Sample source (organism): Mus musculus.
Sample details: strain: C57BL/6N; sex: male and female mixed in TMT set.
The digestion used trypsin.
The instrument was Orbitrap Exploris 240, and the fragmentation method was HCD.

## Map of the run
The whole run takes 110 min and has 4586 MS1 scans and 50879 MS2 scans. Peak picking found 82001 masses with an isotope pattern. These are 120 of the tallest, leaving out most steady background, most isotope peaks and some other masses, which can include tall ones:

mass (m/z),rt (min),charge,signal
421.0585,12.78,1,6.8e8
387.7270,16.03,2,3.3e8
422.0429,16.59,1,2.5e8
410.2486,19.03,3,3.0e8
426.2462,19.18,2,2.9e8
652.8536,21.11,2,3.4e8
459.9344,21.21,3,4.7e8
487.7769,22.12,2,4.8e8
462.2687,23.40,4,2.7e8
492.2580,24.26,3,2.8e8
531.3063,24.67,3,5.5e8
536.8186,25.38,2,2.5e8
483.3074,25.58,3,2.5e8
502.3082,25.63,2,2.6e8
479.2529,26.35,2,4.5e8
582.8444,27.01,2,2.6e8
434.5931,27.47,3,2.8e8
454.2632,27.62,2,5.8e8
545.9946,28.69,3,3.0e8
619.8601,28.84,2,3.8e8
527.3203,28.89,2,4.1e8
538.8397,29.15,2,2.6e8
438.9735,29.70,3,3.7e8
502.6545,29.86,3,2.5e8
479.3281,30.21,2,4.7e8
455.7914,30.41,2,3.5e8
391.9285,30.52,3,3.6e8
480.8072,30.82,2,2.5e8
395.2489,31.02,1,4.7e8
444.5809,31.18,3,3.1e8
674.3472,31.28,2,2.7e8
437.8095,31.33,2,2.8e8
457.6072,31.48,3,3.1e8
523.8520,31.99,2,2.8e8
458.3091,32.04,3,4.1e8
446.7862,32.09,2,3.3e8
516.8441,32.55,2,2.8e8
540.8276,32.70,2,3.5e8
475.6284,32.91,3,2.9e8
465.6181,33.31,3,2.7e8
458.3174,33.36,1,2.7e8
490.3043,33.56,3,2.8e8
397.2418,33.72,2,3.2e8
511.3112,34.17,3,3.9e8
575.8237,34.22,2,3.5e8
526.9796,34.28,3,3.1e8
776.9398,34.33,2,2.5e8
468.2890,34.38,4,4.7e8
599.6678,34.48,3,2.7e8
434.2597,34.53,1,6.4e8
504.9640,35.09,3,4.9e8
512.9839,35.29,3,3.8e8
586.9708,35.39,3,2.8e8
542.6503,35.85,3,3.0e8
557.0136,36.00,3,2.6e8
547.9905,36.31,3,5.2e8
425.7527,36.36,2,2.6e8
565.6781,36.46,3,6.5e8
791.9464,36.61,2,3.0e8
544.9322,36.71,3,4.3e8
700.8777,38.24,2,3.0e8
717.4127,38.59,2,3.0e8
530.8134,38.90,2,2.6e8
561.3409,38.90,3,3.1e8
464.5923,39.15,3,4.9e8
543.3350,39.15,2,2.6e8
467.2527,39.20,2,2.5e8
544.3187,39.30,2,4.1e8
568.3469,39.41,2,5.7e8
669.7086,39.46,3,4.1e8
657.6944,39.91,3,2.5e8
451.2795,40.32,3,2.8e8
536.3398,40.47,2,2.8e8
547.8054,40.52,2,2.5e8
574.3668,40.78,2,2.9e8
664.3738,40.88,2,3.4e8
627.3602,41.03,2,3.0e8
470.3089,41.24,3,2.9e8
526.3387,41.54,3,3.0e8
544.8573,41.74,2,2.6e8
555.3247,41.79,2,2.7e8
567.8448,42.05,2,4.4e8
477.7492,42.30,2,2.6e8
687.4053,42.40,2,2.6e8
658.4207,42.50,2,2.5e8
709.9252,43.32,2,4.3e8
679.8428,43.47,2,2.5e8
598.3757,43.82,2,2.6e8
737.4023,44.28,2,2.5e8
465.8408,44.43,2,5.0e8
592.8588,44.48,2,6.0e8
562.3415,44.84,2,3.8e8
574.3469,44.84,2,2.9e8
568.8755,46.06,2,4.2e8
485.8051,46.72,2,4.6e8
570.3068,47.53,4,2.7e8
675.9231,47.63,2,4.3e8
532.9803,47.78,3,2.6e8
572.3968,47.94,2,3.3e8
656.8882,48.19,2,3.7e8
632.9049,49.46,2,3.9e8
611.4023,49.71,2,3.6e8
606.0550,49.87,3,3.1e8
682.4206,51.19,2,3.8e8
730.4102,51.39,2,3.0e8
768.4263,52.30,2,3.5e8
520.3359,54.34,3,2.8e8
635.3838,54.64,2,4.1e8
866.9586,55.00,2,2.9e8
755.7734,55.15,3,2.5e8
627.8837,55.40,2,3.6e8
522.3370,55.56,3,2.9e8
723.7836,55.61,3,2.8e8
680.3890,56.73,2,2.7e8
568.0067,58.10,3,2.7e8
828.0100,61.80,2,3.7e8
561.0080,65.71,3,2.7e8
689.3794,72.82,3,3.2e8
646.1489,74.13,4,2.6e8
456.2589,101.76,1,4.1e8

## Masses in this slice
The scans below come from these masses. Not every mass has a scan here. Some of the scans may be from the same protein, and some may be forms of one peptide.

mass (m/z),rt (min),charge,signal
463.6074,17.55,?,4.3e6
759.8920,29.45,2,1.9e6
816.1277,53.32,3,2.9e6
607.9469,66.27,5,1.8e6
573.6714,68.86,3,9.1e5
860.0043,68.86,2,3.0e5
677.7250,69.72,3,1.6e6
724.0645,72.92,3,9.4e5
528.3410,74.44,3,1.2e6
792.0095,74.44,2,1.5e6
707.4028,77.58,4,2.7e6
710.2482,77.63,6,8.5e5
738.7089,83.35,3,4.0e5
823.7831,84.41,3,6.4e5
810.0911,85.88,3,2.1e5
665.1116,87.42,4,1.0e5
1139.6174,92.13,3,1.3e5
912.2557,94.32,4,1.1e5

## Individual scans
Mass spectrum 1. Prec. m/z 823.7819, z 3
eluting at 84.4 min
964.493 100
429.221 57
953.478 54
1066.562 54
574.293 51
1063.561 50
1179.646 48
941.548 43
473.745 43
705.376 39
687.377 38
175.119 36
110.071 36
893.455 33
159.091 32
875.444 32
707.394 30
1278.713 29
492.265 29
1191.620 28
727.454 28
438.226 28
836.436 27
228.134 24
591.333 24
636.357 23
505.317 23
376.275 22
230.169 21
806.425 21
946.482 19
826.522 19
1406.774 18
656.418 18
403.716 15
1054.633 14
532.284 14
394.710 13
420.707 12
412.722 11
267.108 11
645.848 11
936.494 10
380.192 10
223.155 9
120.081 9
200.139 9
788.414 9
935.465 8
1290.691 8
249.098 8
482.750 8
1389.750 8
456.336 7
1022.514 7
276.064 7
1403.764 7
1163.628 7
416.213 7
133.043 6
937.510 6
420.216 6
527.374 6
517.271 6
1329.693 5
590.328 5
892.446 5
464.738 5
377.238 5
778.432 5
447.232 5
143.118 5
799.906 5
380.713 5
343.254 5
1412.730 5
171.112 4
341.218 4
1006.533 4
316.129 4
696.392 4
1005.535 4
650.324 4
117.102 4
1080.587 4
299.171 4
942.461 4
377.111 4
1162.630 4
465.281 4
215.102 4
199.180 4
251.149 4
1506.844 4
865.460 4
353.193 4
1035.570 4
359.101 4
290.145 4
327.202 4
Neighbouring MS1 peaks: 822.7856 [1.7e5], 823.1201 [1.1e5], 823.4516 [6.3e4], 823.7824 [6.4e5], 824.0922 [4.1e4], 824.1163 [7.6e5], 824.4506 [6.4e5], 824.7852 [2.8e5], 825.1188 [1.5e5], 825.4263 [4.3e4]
ID: [TMT6plex]-FDVNTSAVQVLIEHIGNLDR
Confidence in the match: near certain
From: Clathrin heavy chain 1 (Cltc, Q68FD5)
Matched peaks: {"y1": 175.119, "y2": 290.145, "y4": 517.271, "y5": 574.293, "y6": 687.377, "y7++": 412.722, "y8": 953.478, "y9": 1066.562, "y10": 1179.646, "y10++": 590.328, "y11": 1278.713, "y12": 1406.774, "b1": 377.238, "b2": 492.265, "b3": 591.333, "b4": 705.376, "b5": 806.425, "b6": 893.455, "b7": 964.493, "b8": 1063.561, "b9": 1191.620, "b10": 1290.691, "b11": 1403.764, "y7-H2O++": 403.716, "y8-H2O": 935.465, "y10-NH3": 1162.630, "y12-NH3": 1389.750, "b5-H2O": 788.414, "b6-H2O": 875.444, "b7-H2O": 946.482, "a5": 778.432, "a6": 865.460, "a7": 936.494, "a8": 1035.570, "a9": 1163.628, "internal AV-CO": 143.118, "internal AV": 171.112, "internal VQ-CO": 200.139, "internal DV": 215.102, "internal HI-CO": 223.155, "internal VQ": 228.134, "internal EH-H2O": 249.098, "internal HI": 251.149, "internal EH": 267.108, "internal AVQ": 299.171, "internal VQV": 327.202, "internal QVL": 341.218, "internal IEH": 380.192, "Imm-H": 110.071, "Imm-F": 120.081, "cleaved tag": 230.169}

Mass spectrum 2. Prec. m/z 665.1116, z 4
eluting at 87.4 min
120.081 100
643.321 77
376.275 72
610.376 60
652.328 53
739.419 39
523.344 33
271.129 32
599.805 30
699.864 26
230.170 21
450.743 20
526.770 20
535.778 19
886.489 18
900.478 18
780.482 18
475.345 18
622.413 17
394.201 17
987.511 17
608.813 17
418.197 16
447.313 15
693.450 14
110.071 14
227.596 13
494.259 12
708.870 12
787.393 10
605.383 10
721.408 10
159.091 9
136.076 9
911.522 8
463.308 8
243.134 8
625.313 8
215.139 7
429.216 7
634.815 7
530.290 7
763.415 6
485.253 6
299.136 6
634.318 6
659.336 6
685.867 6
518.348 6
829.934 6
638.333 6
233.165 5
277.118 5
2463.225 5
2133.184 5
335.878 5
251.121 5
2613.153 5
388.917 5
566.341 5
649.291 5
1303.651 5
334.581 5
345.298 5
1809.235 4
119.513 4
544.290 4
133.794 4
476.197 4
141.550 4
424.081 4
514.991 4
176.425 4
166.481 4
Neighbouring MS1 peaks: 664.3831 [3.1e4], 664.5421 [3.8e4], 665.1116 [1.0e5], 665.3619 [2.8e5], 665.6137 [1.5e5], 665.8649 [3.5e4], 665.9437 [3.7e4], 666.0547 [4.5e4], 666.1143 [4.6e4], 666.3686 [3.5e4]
ID: [TMT6plex]-YHEQLSTQSLIELFESFK[TMT6plex]
Confidence in the match: near certain
From: Clathrin heavy chain 1 (Cltc, Q68FD5)
Matched peaks: {"y1": 376.275, "y2": 523.344, "y3": 610.376, "y4": 739.419, "y5": 886.489, "y10++": 721.408, "b2": 530.290, "b3": 659.336, "b4": 787.393, "b4++": 394.201, "b5": 900.478, "b5++": 450.743, "b6": 987.511, "b6++": 494.259, "b8++": 608.813, "b9": 1303.651, "b9++": 652.328, "b10++": 708.870, "b12++": 829.934, "b6-H2O++": 485.253, "b7-H2O++": 535.778, "b8-H2O++": 599.805, "b9-H2O++": 643.321, "b10-H2O++": 699.864, "internal IE-CO": 215.139, "internal IE": 243.134, "internal FE": 277.118, "Imm-H": 110.071, "Imm-F": 120.081, "Imm-Y": 136.076, "cleaved tag": 230.170}

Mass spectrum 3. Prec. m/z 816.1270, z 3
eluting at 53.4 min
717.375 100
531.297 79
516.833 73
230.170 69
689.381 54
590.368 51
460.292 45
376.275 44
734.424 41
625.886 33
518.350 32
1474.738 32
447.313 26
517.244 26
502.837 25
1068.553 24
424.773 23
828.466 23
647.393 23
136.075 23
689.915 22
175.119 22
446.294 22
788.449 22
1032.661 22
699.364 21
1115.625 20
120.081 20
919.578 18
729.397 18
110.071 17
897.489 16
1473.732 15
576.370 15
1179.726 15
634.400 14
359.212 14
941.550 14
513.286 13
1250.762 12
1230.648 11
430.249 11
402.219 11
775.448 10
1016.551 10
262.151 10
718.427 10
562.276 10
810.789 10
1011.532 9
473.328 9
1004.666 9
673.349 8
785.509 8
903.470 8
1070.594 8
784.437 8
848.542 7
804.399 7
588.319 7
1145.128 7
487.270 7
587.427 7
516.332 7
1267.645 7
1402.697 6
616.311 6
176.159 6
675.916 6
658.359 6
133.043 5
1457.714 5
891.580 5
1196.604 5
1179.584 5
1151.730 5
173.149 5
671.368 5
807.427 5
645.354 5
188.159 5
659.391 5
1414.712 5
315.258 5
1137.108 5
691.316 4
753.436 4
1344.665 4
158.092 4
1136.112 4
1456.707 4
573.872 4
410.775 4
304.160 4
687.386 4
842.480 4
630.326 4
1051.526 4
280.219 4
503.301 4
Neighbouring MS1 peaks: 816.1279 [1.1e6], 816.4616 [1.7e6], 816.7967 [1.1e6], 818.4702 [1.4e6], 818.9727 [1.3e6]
ID: [TMT6plex]-K[TMT6plex]FNALFAQGNYSEAAK[TMT6plex]
Confidence in the match: near certain
From: Clathrin heavy chain 1 (Cltc, Q68FD5)
Matched peaks: {"y1": 376.275, "y2": 447.313, "y3": 518.350, "y4": 647.393, "y5": 734.424, "y6": 897.489, "y7": 1011.532, "y8": 1068.553, "y9": 1196.604, "y10": 1267.645, "y11": 1414.712, "b1": 587.427, "b3": 848.542, "b3++": 424.773, "b4": 919.578, "b4++": 460.292, "b5": 1032.661, "b5++": 516.833, "b6": 1179.726, "b6++": 590.368, "b7": 1250.762, "b7++": 625.886, "b8++": 689.915, "b9++": 718.427, "b10++": 775.448, "y8-NH3": 1051.526, "y9-NH3": 1179.584, "a4": 891.580, "a5": 1004.666, "a6": 1151.730, "Imm-F": 120.081, "Imm-Y": 136.075, "cleaved tag": 230.170}

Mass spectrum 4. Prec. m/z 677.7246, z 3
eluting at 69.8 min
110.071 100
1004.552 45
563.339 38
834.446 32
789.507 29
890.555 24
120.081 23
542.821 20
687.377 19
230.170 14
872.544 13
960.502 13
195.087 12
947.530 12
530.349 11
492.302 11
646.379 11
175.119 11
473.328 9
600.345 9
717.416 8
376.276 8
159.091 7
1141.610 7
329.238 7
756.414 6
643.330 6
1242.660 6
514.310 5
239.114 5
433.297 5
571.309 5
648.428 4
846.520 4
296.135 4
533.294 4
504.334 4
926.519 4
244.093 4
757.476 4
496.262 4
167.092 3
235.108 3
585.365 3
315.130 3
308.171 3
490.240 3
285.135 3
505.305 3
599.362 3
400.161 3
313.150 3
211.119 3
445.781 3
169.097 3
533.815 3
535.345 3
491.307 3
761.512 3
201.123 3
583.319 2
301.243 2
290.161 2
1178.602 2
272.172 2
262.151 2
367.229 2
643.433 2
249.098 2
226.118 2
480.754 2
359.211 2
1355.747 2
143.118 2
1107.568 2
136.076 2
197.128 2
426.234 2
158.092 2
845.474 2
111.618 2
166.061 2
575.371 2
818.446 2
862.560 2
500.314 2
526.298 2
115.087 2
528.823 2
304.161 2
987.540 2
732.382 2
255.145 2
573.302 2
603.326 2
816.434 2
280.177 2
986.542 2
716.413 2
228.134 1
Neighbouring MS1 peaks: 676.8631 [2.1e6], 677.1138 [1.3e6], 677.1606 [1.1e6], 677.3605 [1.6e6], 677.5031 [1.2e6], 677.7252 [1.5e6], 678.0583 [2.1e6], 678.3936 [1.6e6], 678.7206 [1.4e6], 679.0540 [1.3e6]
ID: [TMT6plex]-VYAILTHGIFSGPAISR
Confidence in the match: near certain
From: Ribose-phosphate pyrophosphokinase 1 (Prps1, Q9D7G0) (or a close relative)
Matched peaks: {"y1": 175.119, "y2": 262.151, "y6": 600.345, "y7": 687.377, "y8": 834.446, "y9": 947.530, "y10": 1004.552, "y11": 1141.610, "y11++": 571.309, "y12": 1242.660, "y13": 1355.747, "b1": 329.238, "b2": 492.302, "b3": 563.339, "b5": 789.507, "b6": 890.555, "b7++": 514.310, "b8++": 542.821, "b9++": 599.362, "b11++": 716.413, "y1-NH3": 158.092, "y5-NH3": 526.298, "y6-NH3": 583.319, "y8-H2O": 816.434, "y10-H2O": 986.542, "b6-H2O": 872.544, "b7-H2O++": 505.305, "b8-H2O++": 533.815, "a1": 301.243, "a3": 535.345, "a5": 761.512, "a6": 862.560, "internal HG-CO": 167.092, "internal PA": 169.097, "internal HG": 195.087, "internal IS": 201.123, "internal TH-CO": 211.119, "internal GPA": 226.118, "internal YA": 235.108, "internal TH": 239.114, "internal THG": 296.135, "internal HGI": 308.171, "internal SGPA": 313.150, "Imm-H": 110.071, "Imm-F": 120.081, "Imm-Y": 136.076, "cleaved tag": 230.170, "y10-H2O 13C": 987.540}
Another precursor seems to contribute: [TMT6plex]-MTALAQDFAVNLGPK[TMT6plex], 3+, precursor 678.72. Ions: y1 376.276, y2 473.328, y3 530.349, b3 533.294, y4 643.433, b4 646.379, b5 717.416, y5 757.476, b6 845.474, b7 960.502, b8 1107.568, b9 1178.602

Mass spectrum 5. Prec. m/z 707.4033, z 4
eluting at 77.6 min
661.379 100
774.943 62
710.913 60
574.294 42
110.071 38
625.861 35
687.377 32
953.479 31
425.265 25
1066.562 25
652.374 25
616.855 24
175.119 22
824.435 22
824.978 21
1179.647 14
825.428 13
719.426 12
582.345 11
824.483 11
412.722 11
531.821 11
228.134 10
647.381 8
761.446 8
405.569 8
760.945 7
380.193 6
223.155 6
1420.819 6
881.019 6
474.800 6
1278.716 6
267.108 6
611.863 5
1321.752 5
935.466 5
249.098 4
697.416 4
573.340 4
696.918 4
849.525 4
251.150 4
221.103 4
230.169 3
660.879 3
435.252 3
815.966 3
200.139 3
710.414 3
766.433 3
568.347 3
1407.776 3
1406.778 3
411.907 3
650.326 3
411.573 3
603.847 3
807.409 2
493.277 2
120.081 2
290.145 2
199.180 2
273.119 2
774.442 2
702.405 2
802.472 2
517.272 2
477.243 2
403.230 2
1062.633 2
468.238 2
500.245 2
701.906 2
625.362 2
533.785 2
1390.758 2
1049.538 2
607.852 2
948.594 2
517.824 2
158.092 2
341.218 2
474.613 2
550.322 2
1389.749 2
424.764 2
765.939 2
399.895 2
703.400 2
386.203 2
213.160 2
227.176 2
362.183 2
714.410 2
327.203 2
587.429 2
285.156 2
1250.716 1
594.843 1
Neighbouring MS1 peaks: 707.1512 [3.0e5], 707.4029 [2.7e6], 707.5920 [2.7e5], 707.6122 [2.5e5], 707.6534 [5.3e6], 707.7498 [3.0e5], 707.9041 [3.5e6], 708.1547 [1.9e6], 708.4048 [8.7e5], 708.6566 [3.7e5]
Compared with scan 1, this peptide measures about 357.26 Da heavier. The peaks in common include that scan's y5, y6, y7++, y8, y9, y10, y11 and y12. Shifted by that mass: scan 1's b2 to 849.525 (b3 here), b3 to 948.594 (b4 here), b4 to 1062.633 (b5 here), b6 to 1250.716 (b7 here), b7 to 1321.752 (b8 here).
ID: [TMT6plex]-K[TMT6plex]FDVNTSAVQVLIEHIGNLDR
Confidence in the match: near certain
From: Clathrin heavy chain 1 (Cltc, Q68FD5)
Matched peaks: {"y1": 175.119, "y2": 290.145, "y3": 403.230, "y4": 517.272, "y5": 574.294, "y6": 687.377, "y7": 824.435, "y7++": 412.722, "y8": 953.479, "y8++": 477.243, "y9": 1066.562, "y9++": 533.785, "y10": 1179.647, "y11": 1278.716, "y12": 1406.778, "b1": 587.429, "b3": 849.525, "b3++": 425.265, "b4": 948.594, "b4++": 474.800, "b5": 1062.633, "b5++": 531.821, "b6++": 582.345, "b7": 1250.716, "b7++": 625.861, "b8": 1321.752, "b8++": 661.379, "b9": 1420.819, "b9++": 710.913, "b10++": 774.943, "b11++": 824.483, "b12++": 881.019, "y1-NH3": 158.092, "y2-NH3": 273.119, "y3-NH3": 386.203, "y4-NH3": 500.245, "y7-NH3": 807.409, "y8-H2O": 935.466, "y8-H2O++": 468.238, "y9-NH3": 1049.538, "y12-NH3": 1389.749, "b6-H2O++": 573.340, "b7-H2O++": 616.855, "b8-H2O++": 652.374, "b9-H2O++": 701.906, "b9-NH3++": 702.405, "b10-H2O++": 765.939, "b10-NH3++": 766.433, "b11-NH3++": 815.966, "internal LI-CO": 199.180, "internal VQ-CO": 200.139, "internal VL": 213.160, "internal HI-CO": 223.155, "internal LI": 227.176, "internal VQ": 228.134, "internal EH-H2O": 249.098, "internal HI": 251.150, "internal EH": 267.108, "internal IGN": 285.156, "internal VQV": 327.203, "internal QVL": 341.218, "internal IEH-H2O": 362.183, "internal IEH": 380.193, "internal LIEH": 493.277, "Imm-H": 110.071, "Imm-F": 120.081, "cleaved tag": 230.169, "b11++ 13C": 824.978, "y12-NH3 13C": 1390.758, "y12 13C": 1407.776}

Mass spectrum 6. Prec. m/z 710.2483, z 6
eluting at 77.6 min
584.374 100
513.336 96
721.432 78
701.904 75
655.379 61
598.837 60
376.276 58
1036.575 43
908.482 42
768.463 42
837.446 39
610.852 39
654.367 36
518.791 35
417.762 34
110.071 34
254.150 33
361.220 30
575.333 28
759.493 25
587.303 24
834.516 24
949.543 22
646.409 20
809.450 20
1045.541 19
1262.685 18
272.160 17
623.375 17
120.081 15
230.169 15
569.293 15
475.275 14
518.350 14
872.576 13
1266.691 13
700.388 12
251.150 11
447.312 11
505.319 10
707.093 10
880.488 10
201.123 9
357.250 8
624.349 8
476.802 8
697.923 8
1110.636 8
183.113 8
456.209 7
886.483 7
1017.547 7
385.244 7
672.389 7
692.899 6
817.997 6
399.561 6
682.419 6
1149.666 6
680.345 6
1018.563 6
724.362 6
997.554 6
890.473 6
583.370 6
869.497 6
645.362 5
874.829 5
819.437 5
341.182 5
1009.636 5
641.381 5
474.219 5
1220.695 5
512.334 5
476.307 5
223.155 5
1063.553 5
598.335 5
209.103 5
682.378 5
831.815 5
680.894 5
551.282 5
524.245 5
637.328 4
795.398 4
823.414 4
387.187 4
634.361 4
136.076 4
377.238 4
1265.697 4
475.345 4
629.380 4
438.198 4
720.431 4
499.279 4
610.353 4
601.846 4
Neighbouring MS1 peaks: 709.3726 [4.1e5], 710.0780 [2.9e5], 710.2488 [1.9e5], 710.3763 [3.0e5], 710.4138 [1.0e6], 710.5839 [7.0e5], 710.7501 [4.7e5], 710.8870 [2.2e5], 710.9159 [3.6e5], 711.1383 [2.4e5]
ID: [TMT6plex]-K[TMT6plex]LHDEDLLLVEGMSVPK[TMT6plex]DEAVGALHLIQAAK[TMT6plex]
Confidence in the match: near certain
From: Bifunctional UDP-N-acetylglucosamine 2-epimerase/N-acetylmannosamine kinase (Gne, Q91WG8)
Matched peaks: {"y1": 376.276, "y2": 447.312, "y3": 518.350, "y4": 646.409, "y5": 759.493, "y6": 872.576, "y7": 1009.636, "y7++": 505.319, "y16+++": 707.093, "y20+++": 831.815, "y21+++": 874.829, "b4++": 476.802, "b5+++": 361.220, "b6++": 598.837, "b6+++": 399.561, "b7++": 655.379, "b9++": 768.463, "b10++": 817.997, "y4-NH3": 629.380, "internal PK[TMT6plex]DEAV": 869.497, "Imm-H": 110.071, "cleaved tag": 230.169}

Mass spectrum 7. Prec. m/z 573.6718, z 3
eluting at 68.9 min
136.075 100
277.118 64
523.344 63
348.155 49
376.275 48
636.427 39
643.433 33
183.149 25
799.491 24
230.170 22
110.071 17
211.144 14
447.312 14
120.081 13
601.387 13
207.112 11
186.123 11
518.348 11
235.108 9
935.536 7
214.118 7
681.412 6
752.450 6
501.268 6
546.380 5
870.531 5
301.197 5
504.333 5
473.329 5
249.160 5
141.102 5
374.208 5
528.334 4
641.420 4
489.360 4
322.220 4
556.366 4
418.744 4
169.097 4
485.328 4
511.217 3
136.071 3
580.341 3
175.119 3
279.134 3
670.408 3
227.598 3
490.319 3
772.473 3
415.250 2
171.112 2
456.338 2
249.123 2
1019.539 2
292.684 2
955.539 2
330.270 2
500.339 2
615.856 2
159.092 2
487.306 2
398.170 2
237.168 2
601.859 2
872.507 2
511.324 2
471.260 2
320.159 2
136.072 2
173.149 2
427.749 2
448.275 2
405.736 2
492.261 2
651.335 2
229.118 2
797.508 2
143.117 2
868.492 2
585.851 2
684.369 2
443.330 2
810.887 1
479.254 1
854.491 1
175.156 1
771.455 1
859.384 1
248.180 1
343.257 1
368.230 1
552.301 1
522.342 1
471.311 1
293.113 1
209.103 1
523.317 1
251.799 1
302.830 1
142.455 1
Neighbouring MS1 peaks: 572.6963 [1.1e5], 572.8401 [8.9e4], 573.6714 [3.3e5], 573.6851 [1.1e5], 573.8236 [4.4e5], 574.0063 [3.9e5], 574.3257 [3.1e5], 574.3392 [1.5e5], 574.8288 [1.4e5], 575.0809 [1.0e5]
ID: NVSLGNVLAVAYAAK[TMT6plex]
Confidence in the match: very likely
From: Dipeptidyl peptidase 3 (Dpp3, Q99KK7)
Matched peaks: {"y1": 376.275, "y2": 447.312, "y3": 518.348, "y4": 681.412, "y5": 752.450, "b2": 214.118, "b5": 471.260, "b7": 684.369, "b9": 868.492, "y3-H2O": 500.339, "a2": 186.123, "Imm-Y": 136.075, "cleaved tag": 230.170}

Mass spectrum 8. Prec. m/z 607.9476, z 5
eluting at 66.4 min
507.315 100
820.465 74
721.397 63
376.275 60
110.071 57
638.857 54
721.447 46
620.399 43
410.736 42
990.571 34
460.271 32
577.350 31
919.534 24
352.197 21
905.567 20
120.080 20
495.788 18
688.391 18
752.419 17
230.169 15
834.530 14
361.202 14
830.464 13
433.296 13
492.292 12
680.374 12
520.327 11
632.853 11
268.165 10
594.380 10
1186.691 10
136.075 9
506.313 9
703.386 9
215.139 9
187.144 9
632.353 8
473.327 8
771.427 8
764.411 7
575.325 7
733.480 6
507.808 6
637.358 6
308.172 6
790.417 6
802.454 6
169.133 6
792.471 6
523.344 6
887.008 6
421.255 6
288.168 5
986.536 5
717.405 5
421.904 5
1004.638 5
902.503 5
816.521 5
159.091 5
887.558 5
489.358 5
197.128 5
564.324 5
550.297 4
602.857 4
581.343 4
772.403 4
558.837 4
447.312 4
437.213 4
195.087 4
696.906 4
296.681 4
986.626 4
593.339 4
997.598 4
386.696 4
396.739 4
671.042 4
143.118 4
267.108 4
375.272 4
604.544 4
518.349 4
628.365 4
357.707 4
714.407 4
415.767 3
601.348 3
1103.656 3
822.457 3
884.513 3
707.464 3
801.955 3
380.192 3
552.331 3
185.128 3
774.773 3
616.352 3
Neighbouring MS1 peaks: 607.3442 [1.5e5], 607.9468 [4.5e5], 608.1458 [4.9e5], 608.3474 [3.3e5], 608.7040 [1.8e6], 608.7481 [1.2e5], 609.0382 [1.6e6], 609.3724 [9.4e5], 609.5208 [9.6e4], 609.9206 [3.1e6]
ID: [TMT6plex]-WK[TMT6plex]GPSFDVQVGLHELLGHGSGK[TMT6plex]
Confidence in the match: near certain
From: Dipeptidyl peptidase 3 (Dpp3, Q99KK7)
Matched peaks: {"y1": 376.275, "y2": 433.296, "y3": 520.327, "y4": 577.350, "y5": 714.407, "y5++": 357.707, "y6": 771.427, "y7": 884.513, "y8": 997.598, "y10++": 632.353, "y10+++": 421.904, "y12++": 717.405, "b3++": 415.767, "b5++": 507.808, "b6++": 581.343, "b7++": 638.857, "b8++": 688.391, "b9++": 752.419, "b10++": 801.955, "b11++": 830.464, "b12++": 887.008, "b13+++": 637.358, "b14+++": 680.374, "b17+++": 774.773, "y14-NH3++": 822.457, "prec-NH3^5": 604.544, "internal GLH": 308.172, "internal LHE": 380.192, "internal LLGH": 421.255, "internal GLHE": 437.213, "Imm-H": 110.071, "Imm-F": 120.080, "Imm-W": 159.091, "cleaved tag": 230.169, "y10++ 13C": 632.853, "b10++ 13C": 802.454}

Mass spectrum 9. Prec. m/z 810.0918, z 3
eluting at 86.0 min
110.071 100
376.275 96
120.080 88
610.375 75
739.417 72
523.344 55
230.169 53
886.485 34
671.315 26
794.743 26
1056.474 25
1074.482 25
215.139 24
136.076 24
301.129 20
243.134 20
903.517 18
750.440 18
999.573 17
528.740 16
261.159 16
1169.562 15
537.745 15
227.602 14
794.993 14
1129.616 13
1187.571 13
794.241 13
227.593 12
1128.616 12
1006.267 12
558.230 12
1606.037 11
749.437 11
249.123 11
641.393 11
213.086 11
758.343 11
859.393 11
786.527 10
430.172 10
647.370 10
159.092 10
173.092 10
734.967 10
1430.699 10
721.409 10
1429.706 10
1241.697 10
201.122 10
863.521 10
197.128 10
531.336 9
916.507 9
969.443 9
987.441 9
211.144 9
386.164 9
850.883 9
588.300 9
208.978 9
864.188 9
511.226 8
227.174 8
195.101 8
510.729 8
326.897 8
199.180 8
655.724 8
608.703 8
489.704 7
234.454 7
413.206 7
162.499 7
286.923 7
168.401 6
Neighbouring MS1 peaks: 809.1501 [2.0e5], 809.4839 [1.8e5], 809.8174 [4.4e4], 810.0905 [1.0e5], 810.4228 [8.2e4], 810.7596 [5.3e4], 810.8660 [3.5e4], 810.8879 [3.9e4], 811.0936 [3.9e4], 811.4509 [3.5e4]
Compared with scan 2, the neutral mass is about 229.16 Da lighter. The peaks in common include scan 2's y1, y2, y3, y4, y5 and y10++. Shifted by that mass: that scan's b2 to 301.129, b3 to 430.172, b4 to 558.230, b5 to 671.315, b6 to 758.343.
ID: YHEQLSTQSLIELFESFK[TMT6plex]
Confidence in the match: near certain
From: Clathrin heavy chain 1 (Cltc, Q68FD5)
Matched peaks: {"y1": 376.275, "y2": 523.344, "y3": 610.375, "y4": 739.417, "y5": 886.485, "y6": 999.573, "y7": 1128.616, "y8": 1241.697, "y10++": 721.409, "b2": 301.129, "b3": 430.172, "b4": 558.230, "b5": 671.315, "b6": 758.343, "b7": 859.393, "b9": 1074.482, "b9++": 537.745, "b10": 1187.571, "b12": 1429.706, "b8-H2O": 969.443, "b9-H2O": 1056.474, "b9-H2O++": 528.740, "b10-H2O": 1169.562, "internal LI-CO": 199.180, "internal LS": 201.122, "internal IE-CO": 215.139, "internal LI": 227.174, "internal IE": 243.134, "internal LF": 261.159, "Imm-H": 110.071, "Imm-F": 120.080, "Imm-Y": 136.076, "cleaved tag": 230.169, "y7 13C": 1129.616, "b12 13C": 1430.699}

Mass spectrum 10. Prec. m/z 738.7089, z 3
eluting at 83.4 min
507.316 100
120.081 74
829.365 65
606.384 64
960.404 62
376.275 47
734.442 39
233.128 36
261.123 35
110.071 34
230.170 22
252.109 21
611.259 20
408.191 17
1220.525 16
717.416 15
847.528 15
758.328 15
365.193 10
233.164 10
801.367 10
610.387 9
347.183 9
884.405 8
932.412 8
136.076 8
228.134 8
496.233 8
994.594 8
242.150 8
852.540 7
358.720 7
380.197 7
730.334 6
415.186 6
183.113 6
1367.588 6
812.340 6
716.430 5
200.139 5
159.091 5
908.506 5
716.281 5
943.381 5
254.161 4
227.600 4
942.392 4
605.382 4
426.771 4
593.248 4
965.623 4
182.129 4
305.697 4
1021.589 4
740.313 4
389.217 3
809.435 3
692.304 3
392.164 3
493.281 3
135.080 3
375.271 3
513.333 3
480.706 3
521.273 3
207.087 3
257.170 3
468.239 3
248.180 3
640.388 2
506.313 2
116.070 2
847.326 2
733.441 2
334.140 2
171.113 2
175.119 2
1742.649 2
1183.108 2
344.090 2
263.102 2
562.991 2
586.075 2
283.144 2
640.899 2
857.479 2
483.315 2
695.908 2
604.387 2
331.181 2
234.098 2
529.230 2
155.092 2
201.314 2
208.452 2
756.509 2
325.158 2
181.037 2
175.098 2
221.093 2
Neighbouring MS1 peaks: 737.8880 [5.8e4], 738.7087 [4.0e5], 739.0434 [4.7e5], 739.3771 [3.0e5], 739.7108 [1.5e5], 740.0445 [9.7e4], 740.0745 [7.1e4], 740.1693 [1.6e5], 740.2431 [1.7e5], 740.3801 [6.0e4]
ID: HNIMDFAMPYFIQVMK[TMT6plex]
Confidence in the match: near certain
From: Clathrin heavy chain 1 (Cltc, Q68FD5)
Matched peaks: {"y1": 376.275, "y2": 507.316, "y2++": 254.161, "y3": 606.384, "y4": 734.442, "y5": 847.528, "y6": 994.594, "b2": 252.109, "b3": 365.193, "b4": 496.233, "b5": 611.259, "b6": 758.328, "b7": 829.365, "b7++": 415.186, "b8": 960.404, "b8++": 480.706, "b9++": 529.230, "b10": 1220.525, "b11": 1367.588, "y4-H2O": 716.430, "y4-NH3": 717.416, "b2-H2O": 234.098, "b3-H2O": 347.183, "b5-H2O": 593.248, "b6-H2O": 740.313, "b7-NH3": 812.340, "b8-H2O": 942.392, "b8-NH3": 943.381, "a4": 468.239, "a6": 730.334, "a7": 801.367, "a8": 932.412, "internal NI-CO": 200.139, "internal NI": 228.134, "internal PY-CO": 233.128, "internal IQ": 242.150, "internal PY": 261.123, "internal DF": 263.102, "internal DFA": 334.140, "internal FIQ": 389.217, "internal MPY": 392.164, "internal PYF": 408.191, "internal PYFI": 521.273, "Imm-H": 110.071, "Imm-F": 120.081, "Imm-Y": 136.076, "cleaved tag": 230.170}

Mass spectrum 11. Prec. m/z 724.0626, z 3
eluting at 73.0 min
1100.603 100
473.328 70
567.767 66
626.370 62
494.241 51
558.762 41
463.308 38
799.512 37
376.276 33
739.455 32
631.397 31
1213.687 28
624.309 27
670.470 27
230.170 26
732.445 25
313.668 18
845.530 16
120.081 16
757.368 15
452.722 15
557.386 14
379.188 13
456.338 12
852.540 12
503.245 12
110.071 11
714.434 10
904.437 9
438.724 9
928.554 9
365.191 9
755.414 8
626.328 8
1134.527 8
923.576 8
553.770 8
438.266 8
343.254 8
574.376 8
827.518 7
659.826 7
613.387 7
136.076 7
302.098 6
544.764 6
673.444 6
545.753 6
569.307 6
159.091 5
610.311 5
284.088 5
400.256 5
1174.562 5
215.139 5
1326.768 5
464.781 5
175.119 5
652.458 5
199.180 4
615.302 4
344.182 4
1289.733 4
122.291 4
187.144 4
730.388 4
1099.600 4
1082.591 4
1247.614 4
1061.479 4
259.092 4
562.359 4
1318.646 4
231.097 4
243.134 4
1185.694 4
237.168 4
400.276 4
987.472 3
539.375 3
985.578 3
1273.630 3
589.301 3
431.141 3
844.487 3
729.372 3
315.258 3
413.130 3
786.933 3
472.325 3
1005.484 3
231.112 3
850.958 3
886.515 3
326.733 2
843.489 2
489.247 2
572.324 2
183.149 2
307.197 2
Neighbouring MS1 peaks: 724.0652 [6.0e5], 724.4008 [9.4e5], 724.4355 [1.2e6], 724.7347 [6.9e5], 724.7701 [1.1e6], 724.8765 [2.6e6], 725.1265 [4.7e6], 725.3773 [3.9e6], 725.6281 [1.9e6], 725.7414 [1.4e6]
ID: [TMT6plex]-AHMGMFTELAILYSK[TMT6plex]
Confidence in the match: near certain
From: Clathrin heavy chain 1 (Cltc, Q68FD5)
Matched peaks: {"y1": 376.276, "y2": 463.308, "y3": 626.370, "y4": 739.455, "y5": 852.540, "y6": 923.576, "b2": 438.266, "b3": 569.307, "b4": 626.328, "b4++": 313.668, "b5": 757.368, "b5++": 379.188, "b6": 904.437, "b6++": 452.722, "b7": 1005.484, "b7++": 503.245, "b8": 1134.527, "b8++": 567.767, "b9": 1247.614, "b9++": 624.309, "b10": 1318.646, "b10++": 659.826, "b7-H2O": 987.472, "b7-H2O++": 494.241, "b8-H2O++": 558.762, "b9-H2O++": 615.302, "a5": 729.372, "internal EL-CO": 215.139, "internal TE": 231.097, "internal EL": 243.134, "internal TEL": 344.182, "Imm-H": 110.071, "Imm-F": 120.081, "Imm-Y": 136.076, "cleaved tag": 230.170}
Another precursor seems to contribute: [TMT6plex]-IITLEEGDLILTGTPK[TMT6plex], 3+, precursor 724.44. Ions: b2 456.338, y2 473.328, b3 557.386, y3 574.376, y4 631.397, b4 670.470, y5 732.445, b5 799.512, y6 845.530, b6 928.554, b7 985.578, b8 1100.603, b9 1213.687, b10 1326.768

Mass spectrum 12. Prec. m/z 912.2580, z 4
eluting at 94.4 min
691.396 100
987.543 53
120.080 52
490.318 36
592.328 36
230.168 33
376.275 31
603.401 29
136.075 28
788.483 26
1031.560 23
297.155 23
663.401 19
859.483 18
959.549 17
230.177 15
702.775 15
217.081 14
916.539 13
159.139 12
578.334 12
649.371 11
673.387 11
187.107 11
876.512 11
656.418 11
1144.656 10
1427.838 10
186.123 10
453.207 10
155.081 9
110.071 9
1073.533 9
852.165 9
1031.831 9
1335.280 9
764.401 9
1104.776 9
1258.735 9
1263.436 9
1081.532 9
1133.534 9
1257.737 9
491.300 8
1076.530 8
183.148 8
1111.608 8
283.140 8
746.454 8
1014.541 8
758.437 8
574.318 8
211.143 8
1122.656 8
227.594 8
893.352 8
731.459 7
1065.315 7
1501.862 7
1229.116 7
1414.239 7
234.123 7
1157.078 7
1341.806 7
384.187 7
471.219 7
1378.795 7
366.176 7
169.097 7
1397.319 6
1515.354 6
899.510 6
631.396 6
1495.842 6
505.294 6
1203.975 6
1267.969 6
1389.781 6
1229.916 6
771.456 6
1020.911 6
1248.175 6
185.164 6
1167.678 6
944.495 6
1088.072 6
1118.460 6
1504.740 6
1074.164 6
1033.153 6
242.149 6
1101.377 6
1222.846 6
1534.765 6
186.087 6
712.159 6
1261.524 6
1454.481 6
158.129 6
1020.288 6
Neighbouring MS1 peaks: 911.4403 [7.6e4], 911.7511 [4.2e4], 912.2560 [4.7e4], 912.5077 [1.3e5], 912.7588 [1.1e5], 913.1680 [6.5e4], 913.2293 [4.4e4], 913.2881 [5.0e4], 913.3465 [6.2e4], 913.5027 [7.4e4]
ID: [TMT6plex]-FQSVPAQPGQTSPLLQYFGILLDQGQLNK[TMT6plex]
Confidence in the match: near certain
From: Clathrin heavy chain 1 (Cltc, Q68FD5)
Matched peaks: {"y1": 376.275, "y2": 490.318, "y3": 603.401, "y4": 731.459, "y5": 788.483, "y6": 916.539, "y7": 1031.560, "y8": 1144.656, "y9": 1257.737, "y11": 1427.838, "b2": 505.294, "b3": 592.328, "b4": 691.396, "b6": 859.483, "b7": 987.543, "y5-NH3": 771.456, "y6-NH3": 899.510, "y7-NH3": 1014.541, "b3-H2O": 574.318, "b4-H2O": 673.387, "a4": 663.401, "a7": 959.549, "internal PG": 155.081, "internal PA": 169.097, "internal PL-CO": 183.148, "internal GQ": 186.087, "internal SV": 187.107, "internal PL": 211.143, "internal LQ": 242.149, "internal QPG": 283.140, "internal PAQ": 297.155, "internal PGQT": 384.187, "internal PGQTS": 471.219, "Imm-F": 120.080, "Imm-Y": 136.075, "cleaved tag": 230.168, "y9 13C": 1258.735}

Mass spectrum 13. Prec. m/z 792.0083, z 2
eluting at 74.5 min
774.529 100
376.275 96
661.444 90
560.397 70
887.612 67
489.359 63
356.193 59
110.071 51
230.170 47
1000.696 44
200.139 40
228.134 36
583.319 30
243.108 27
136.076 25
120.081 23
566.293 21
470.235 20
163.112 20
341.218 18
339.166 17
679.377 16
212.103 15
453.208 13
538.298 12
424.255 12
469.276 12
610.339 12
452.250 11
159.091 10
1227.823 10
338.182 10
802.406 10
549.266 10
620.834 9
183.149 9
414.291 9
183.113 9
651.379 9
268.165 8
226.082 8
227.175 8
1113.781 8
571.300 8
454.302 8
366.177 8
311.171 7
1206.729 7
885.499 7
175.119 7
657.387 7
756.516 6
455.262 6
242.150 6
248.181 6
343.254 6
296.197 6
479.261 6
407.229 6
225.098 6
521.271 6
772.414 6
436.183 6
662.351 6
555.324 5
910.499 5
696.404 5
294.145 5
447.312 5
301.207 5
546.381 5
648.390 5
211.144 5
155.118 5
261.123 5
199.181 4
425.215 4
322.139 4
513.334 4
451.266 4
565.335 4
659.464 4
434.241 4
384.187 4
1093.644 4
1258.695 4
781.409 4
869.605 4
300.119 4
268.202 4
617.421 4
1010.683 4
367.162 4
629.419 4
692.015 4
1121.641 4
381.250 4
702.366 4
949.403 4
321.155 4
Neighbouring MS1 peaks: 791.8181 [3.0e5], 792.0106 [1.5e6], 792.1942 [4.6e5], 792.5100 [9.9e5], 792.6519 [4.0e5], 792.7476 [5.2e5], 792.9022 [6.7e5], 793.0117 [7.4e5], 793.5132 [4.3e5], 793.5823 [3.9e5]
ID: NLQNLLILTAIK[TMT6plex]
Confidence in the match: near certain
From: Clathrin heavy chain 1 (Cltc, Q68FD5)
Matched peaks: {"y1": 376.275, "y2": 489.359, "y3": 560.397, "y4": 661.444, "y5": 774.529, "y6": 887.612, "y7": 1000.696, "y8": 1113.781, "y9": 1227.823, "b2": 228.134, "b3": 356.193, "b4": 470.235, "b5": 583.319, "b6": 696.404, "y5-H2O": 756.516, "y6-H2O": 869.605, "b3-H2O": 338.182, "b3-NH3": 339.166, "b4-NH3": 453.208, "b5-NH3": 566.293, "b6-NH3": 679.377, "a2": 200.139, "a5": 555.324, "internal LL-CO": 199.181, "internal LL": 227.175, "internal LQ": 242.150, "internal QN": 243.108, "internal NLL": 341.218, "internal NLLI": 454.302, "internal LQNL": 469.276, "cleaved tag": 230.170}

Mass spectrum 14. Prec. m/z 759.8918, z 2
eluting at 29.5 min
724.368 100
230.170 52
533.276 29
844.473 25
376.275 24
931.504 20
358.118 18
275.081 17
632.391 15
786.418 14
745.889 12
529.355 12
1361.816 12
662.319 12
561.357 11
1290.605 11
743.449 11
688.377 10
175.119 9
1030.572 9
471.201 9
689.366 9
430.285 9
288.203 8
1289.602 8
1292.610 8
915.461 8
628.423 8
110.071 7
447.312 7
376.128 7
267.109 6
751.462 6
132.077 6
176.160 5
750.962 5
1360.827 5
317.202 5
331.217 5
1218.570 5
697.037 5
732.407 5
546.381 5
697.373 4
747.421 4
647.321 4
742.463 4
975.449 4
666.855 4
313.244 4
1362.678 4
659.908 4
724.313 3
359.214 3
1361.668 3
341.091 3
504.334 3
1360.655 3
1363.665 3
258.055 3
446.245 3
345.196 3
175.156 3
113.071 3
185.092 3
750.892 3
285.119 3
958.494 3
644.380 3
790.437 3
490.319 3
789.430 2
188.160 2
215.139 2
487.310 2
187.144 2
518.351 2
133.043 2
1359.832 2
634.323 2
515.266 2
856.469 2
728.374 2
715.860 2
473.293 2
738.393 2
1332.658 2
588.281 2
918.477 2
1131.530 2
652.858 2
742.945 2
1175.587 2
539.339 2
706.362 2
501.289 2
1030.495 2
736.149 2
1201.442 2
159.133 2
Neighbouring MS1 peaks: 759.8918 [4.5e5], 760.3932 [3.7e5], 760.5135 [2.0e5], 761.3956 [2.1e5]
ID: NC[Carbamidomethyl]TIVSPDAGGAK[TMT6plex]
Confidence in the match: near certain
From: Ribose-phosphate pyrophosphokinase 1 (Prps1, Q9D7G0)
Matched peaks: {"y1": 376.275, "y2": 447.312, "y3": 504.334, "y4": 561.357, "y5": 632.391, "y6": 747.421, "y7": 844.473, "y8": 931.504, "y9": 1030.572, "b2": 275.081, "b3": 376.128, "b5": 588.281, "y2-NH3": 430.285, "y3-NH3": 487.310, "b2-NH3": 258.055, "b3-H2O": 358.118, "b4-H2O": 471.201, "prec-H2O++": 750.892, "Imm-C(cam)": 133.043, "cleaved tag": 230.170}

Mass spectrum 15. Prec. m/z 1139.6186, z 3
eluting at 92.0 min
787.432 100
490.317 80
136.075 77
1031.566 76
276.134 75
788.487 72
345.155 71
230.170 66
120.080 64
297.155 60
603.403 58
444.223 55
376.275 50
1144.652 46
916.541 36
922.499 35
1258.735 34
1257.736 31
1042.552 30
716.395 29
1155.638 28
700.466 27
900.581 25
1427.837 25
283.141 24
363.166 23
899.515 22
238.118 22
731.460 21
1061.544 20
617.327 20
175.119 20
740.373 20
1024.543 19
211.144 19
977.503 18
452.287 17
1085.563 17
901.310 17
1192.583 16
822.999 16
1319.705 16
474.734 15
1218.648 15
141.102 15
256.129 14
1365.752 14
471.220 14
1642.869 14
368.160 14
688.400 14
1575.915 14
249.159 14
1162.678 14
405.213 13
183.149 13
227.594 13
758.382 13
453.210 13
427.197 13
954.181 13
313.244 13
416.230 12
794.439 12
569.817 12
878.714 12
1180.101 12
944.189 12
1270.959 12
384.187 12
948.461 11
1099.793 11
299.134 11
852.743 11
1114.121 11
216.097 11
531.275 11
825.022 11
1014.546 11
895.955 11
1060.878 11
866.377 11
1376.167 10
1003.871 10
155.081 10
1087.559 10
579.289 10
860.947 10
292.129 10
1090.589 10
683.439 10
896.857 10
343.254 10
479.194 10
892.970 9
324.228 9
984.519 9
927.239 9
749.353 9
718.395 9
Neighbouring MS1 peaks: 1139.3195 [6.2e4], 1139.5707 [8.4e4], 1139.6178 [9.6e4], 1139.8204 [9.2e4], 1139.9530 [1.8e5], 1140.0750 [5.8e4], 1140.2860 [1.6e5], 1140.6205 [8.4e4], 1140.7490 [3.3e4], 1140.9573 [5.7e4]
Compared with scan 12, this peptide measures about 229.17 Da lighter. Shared peaks include that scan's y3, y4, y5, y6, y7, y8, y9 and y11. Moved by the same mass: that scan's b3 to 363.166, b7 to 758.382.
ID: FQSVPAQPGQTSPLLQYFGILLDQGQLNK[TMT6plex]
Confidence in the match: very likely
From: Clathrin heavy chain 1 (Cltc, Q68FD5)
Matched peaks: {"y1": 376.275, "y2": 490.317, "y3": 603.403, "y4": 731.460, "y5": 788.487, "y6": 916.541, "y7": 1031.566, "y8": 1144.652, "y9": 1257.736, "y11": 1427.837, "y28+++": 1090.589, "b2": 276.134, "b3": 363.166, "b7": 758.382, "y6-NH3": 899.515, "y7-NH3": 1014.546, "b3-H2O": 345.155, "b4-H2O": 444.223, "b7-H2O": 740.373, "internal PG": 155.081, "internal PL-CO": 183.149, "internal PL": 211.144, "internal QS": 216.097, "internal QPG": 283.141, "internal QY": 292.129, "internal PAQ": 297.155, "internal PLL": 324.228, "internal YFG": 368.160, "internal PGQT": 384.187, "internal LQY": 405.213, "internal PLLQ": 452.287, "internal PGQTS": 471.220, "internal PAQPGQ": 579.289, "Imm-F": 120.080, "Imm-Y": 136.075, "cleaved tag": 230.170, "y9 13C": 1258.735}

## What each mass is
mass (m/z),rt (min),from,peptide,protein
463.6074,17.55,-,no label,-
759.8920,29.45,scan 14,NC[Carbamidomethyl]TIVSPDAGGAK[TMT6plex],Prps1
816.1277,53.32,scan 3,[TMT6plex]-K[TMT6plex]FNALFAQGNYSEAAK[TMT6plex],Cltc
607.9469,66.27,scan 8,[TMT6plex]-WK[TMT6plex]GPSFDVQVGLHELLGHGSGK[TMT6plex],Dpp3
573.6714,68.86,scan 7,NVSLGNVLAVAYAAK[TMT6plex],Dpp3
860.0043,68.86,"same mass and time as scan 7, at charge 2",NVSLGNVLAVAYAAK[TMT6plex],Dpp3
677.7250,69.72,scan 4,[TMT6plex]-VYAILTHGIFSGPAISR,Prps1 (or a close relative)
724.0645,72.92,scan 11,[TMT6plex]-AHMGMFTELAILYSK[TMT6plex],Cltc
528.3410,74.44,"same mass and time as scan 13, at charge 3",NLQNLLILTAIK[TMT6plex],Cltc
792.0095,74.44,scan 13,NLQNLLILTAIK[TMT6plex],Cltc
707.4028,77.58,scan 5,[TMT6plex]-K[TMT6plex]FDVNTSAVQVLIEHIGNLDR,Cltc
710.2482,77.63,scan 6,[TMT6plex]-K[TMT6plex]LHDEDLLLVEGMSVPK[TMT6plex]DEAVGALHLIQAAK[TMT6plex],Gne
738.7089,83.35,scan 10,HNIMDFAMPYFIQVMK[TMT6plex],Cltc
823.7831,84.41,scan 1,[TMT6plex]-FDVNTSAVQVLIEHIGNLDR,Cltc
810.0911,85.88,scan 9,YHEQLSTQSLIELFESFK[TMT6plex],Cltc
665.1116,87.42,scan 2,[TMT6plex]-YHEQLSTQSLIELFESFK[TMT6plex],Cltc
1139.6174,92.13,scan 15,FQSVPAQPGQTSPLLQYFGILLDQGQLNK[TMT6plex],Cltc
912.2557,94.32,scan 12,[TMT6plex]-FQSVPAQPGQTSPLLQYFGILLDQGQLNK[TMT6plex],Cltc

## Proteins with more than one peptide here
- Scans 1, 2, 3, 5, 9, 10, 11, 12, 13 and 15: 8 peptides of Clathrin heavy chain 1 (Cltc, Q68FD5). These scans cover residues 367-382, 401-429, 689-706, 1023-1034, 1074-1094, 1312-1326 and 1589-1604 of its 1675 residues.
- Scans 4 and 14: 2 peptides of Ribose-phosphate pyrophosphokinase 1 (Prps1, Q9D7G0). These scans cover residues 164-176 and 244-260 of its 318 residues. 1 of the peptides could also come from a close relative.
- Scans 7 and 8: 2 peptides of Dipeptidyl peptidase 3 (Dpp3, Q99KK7). These scans cover residues 406-420 and 438-459 of its 738 residues.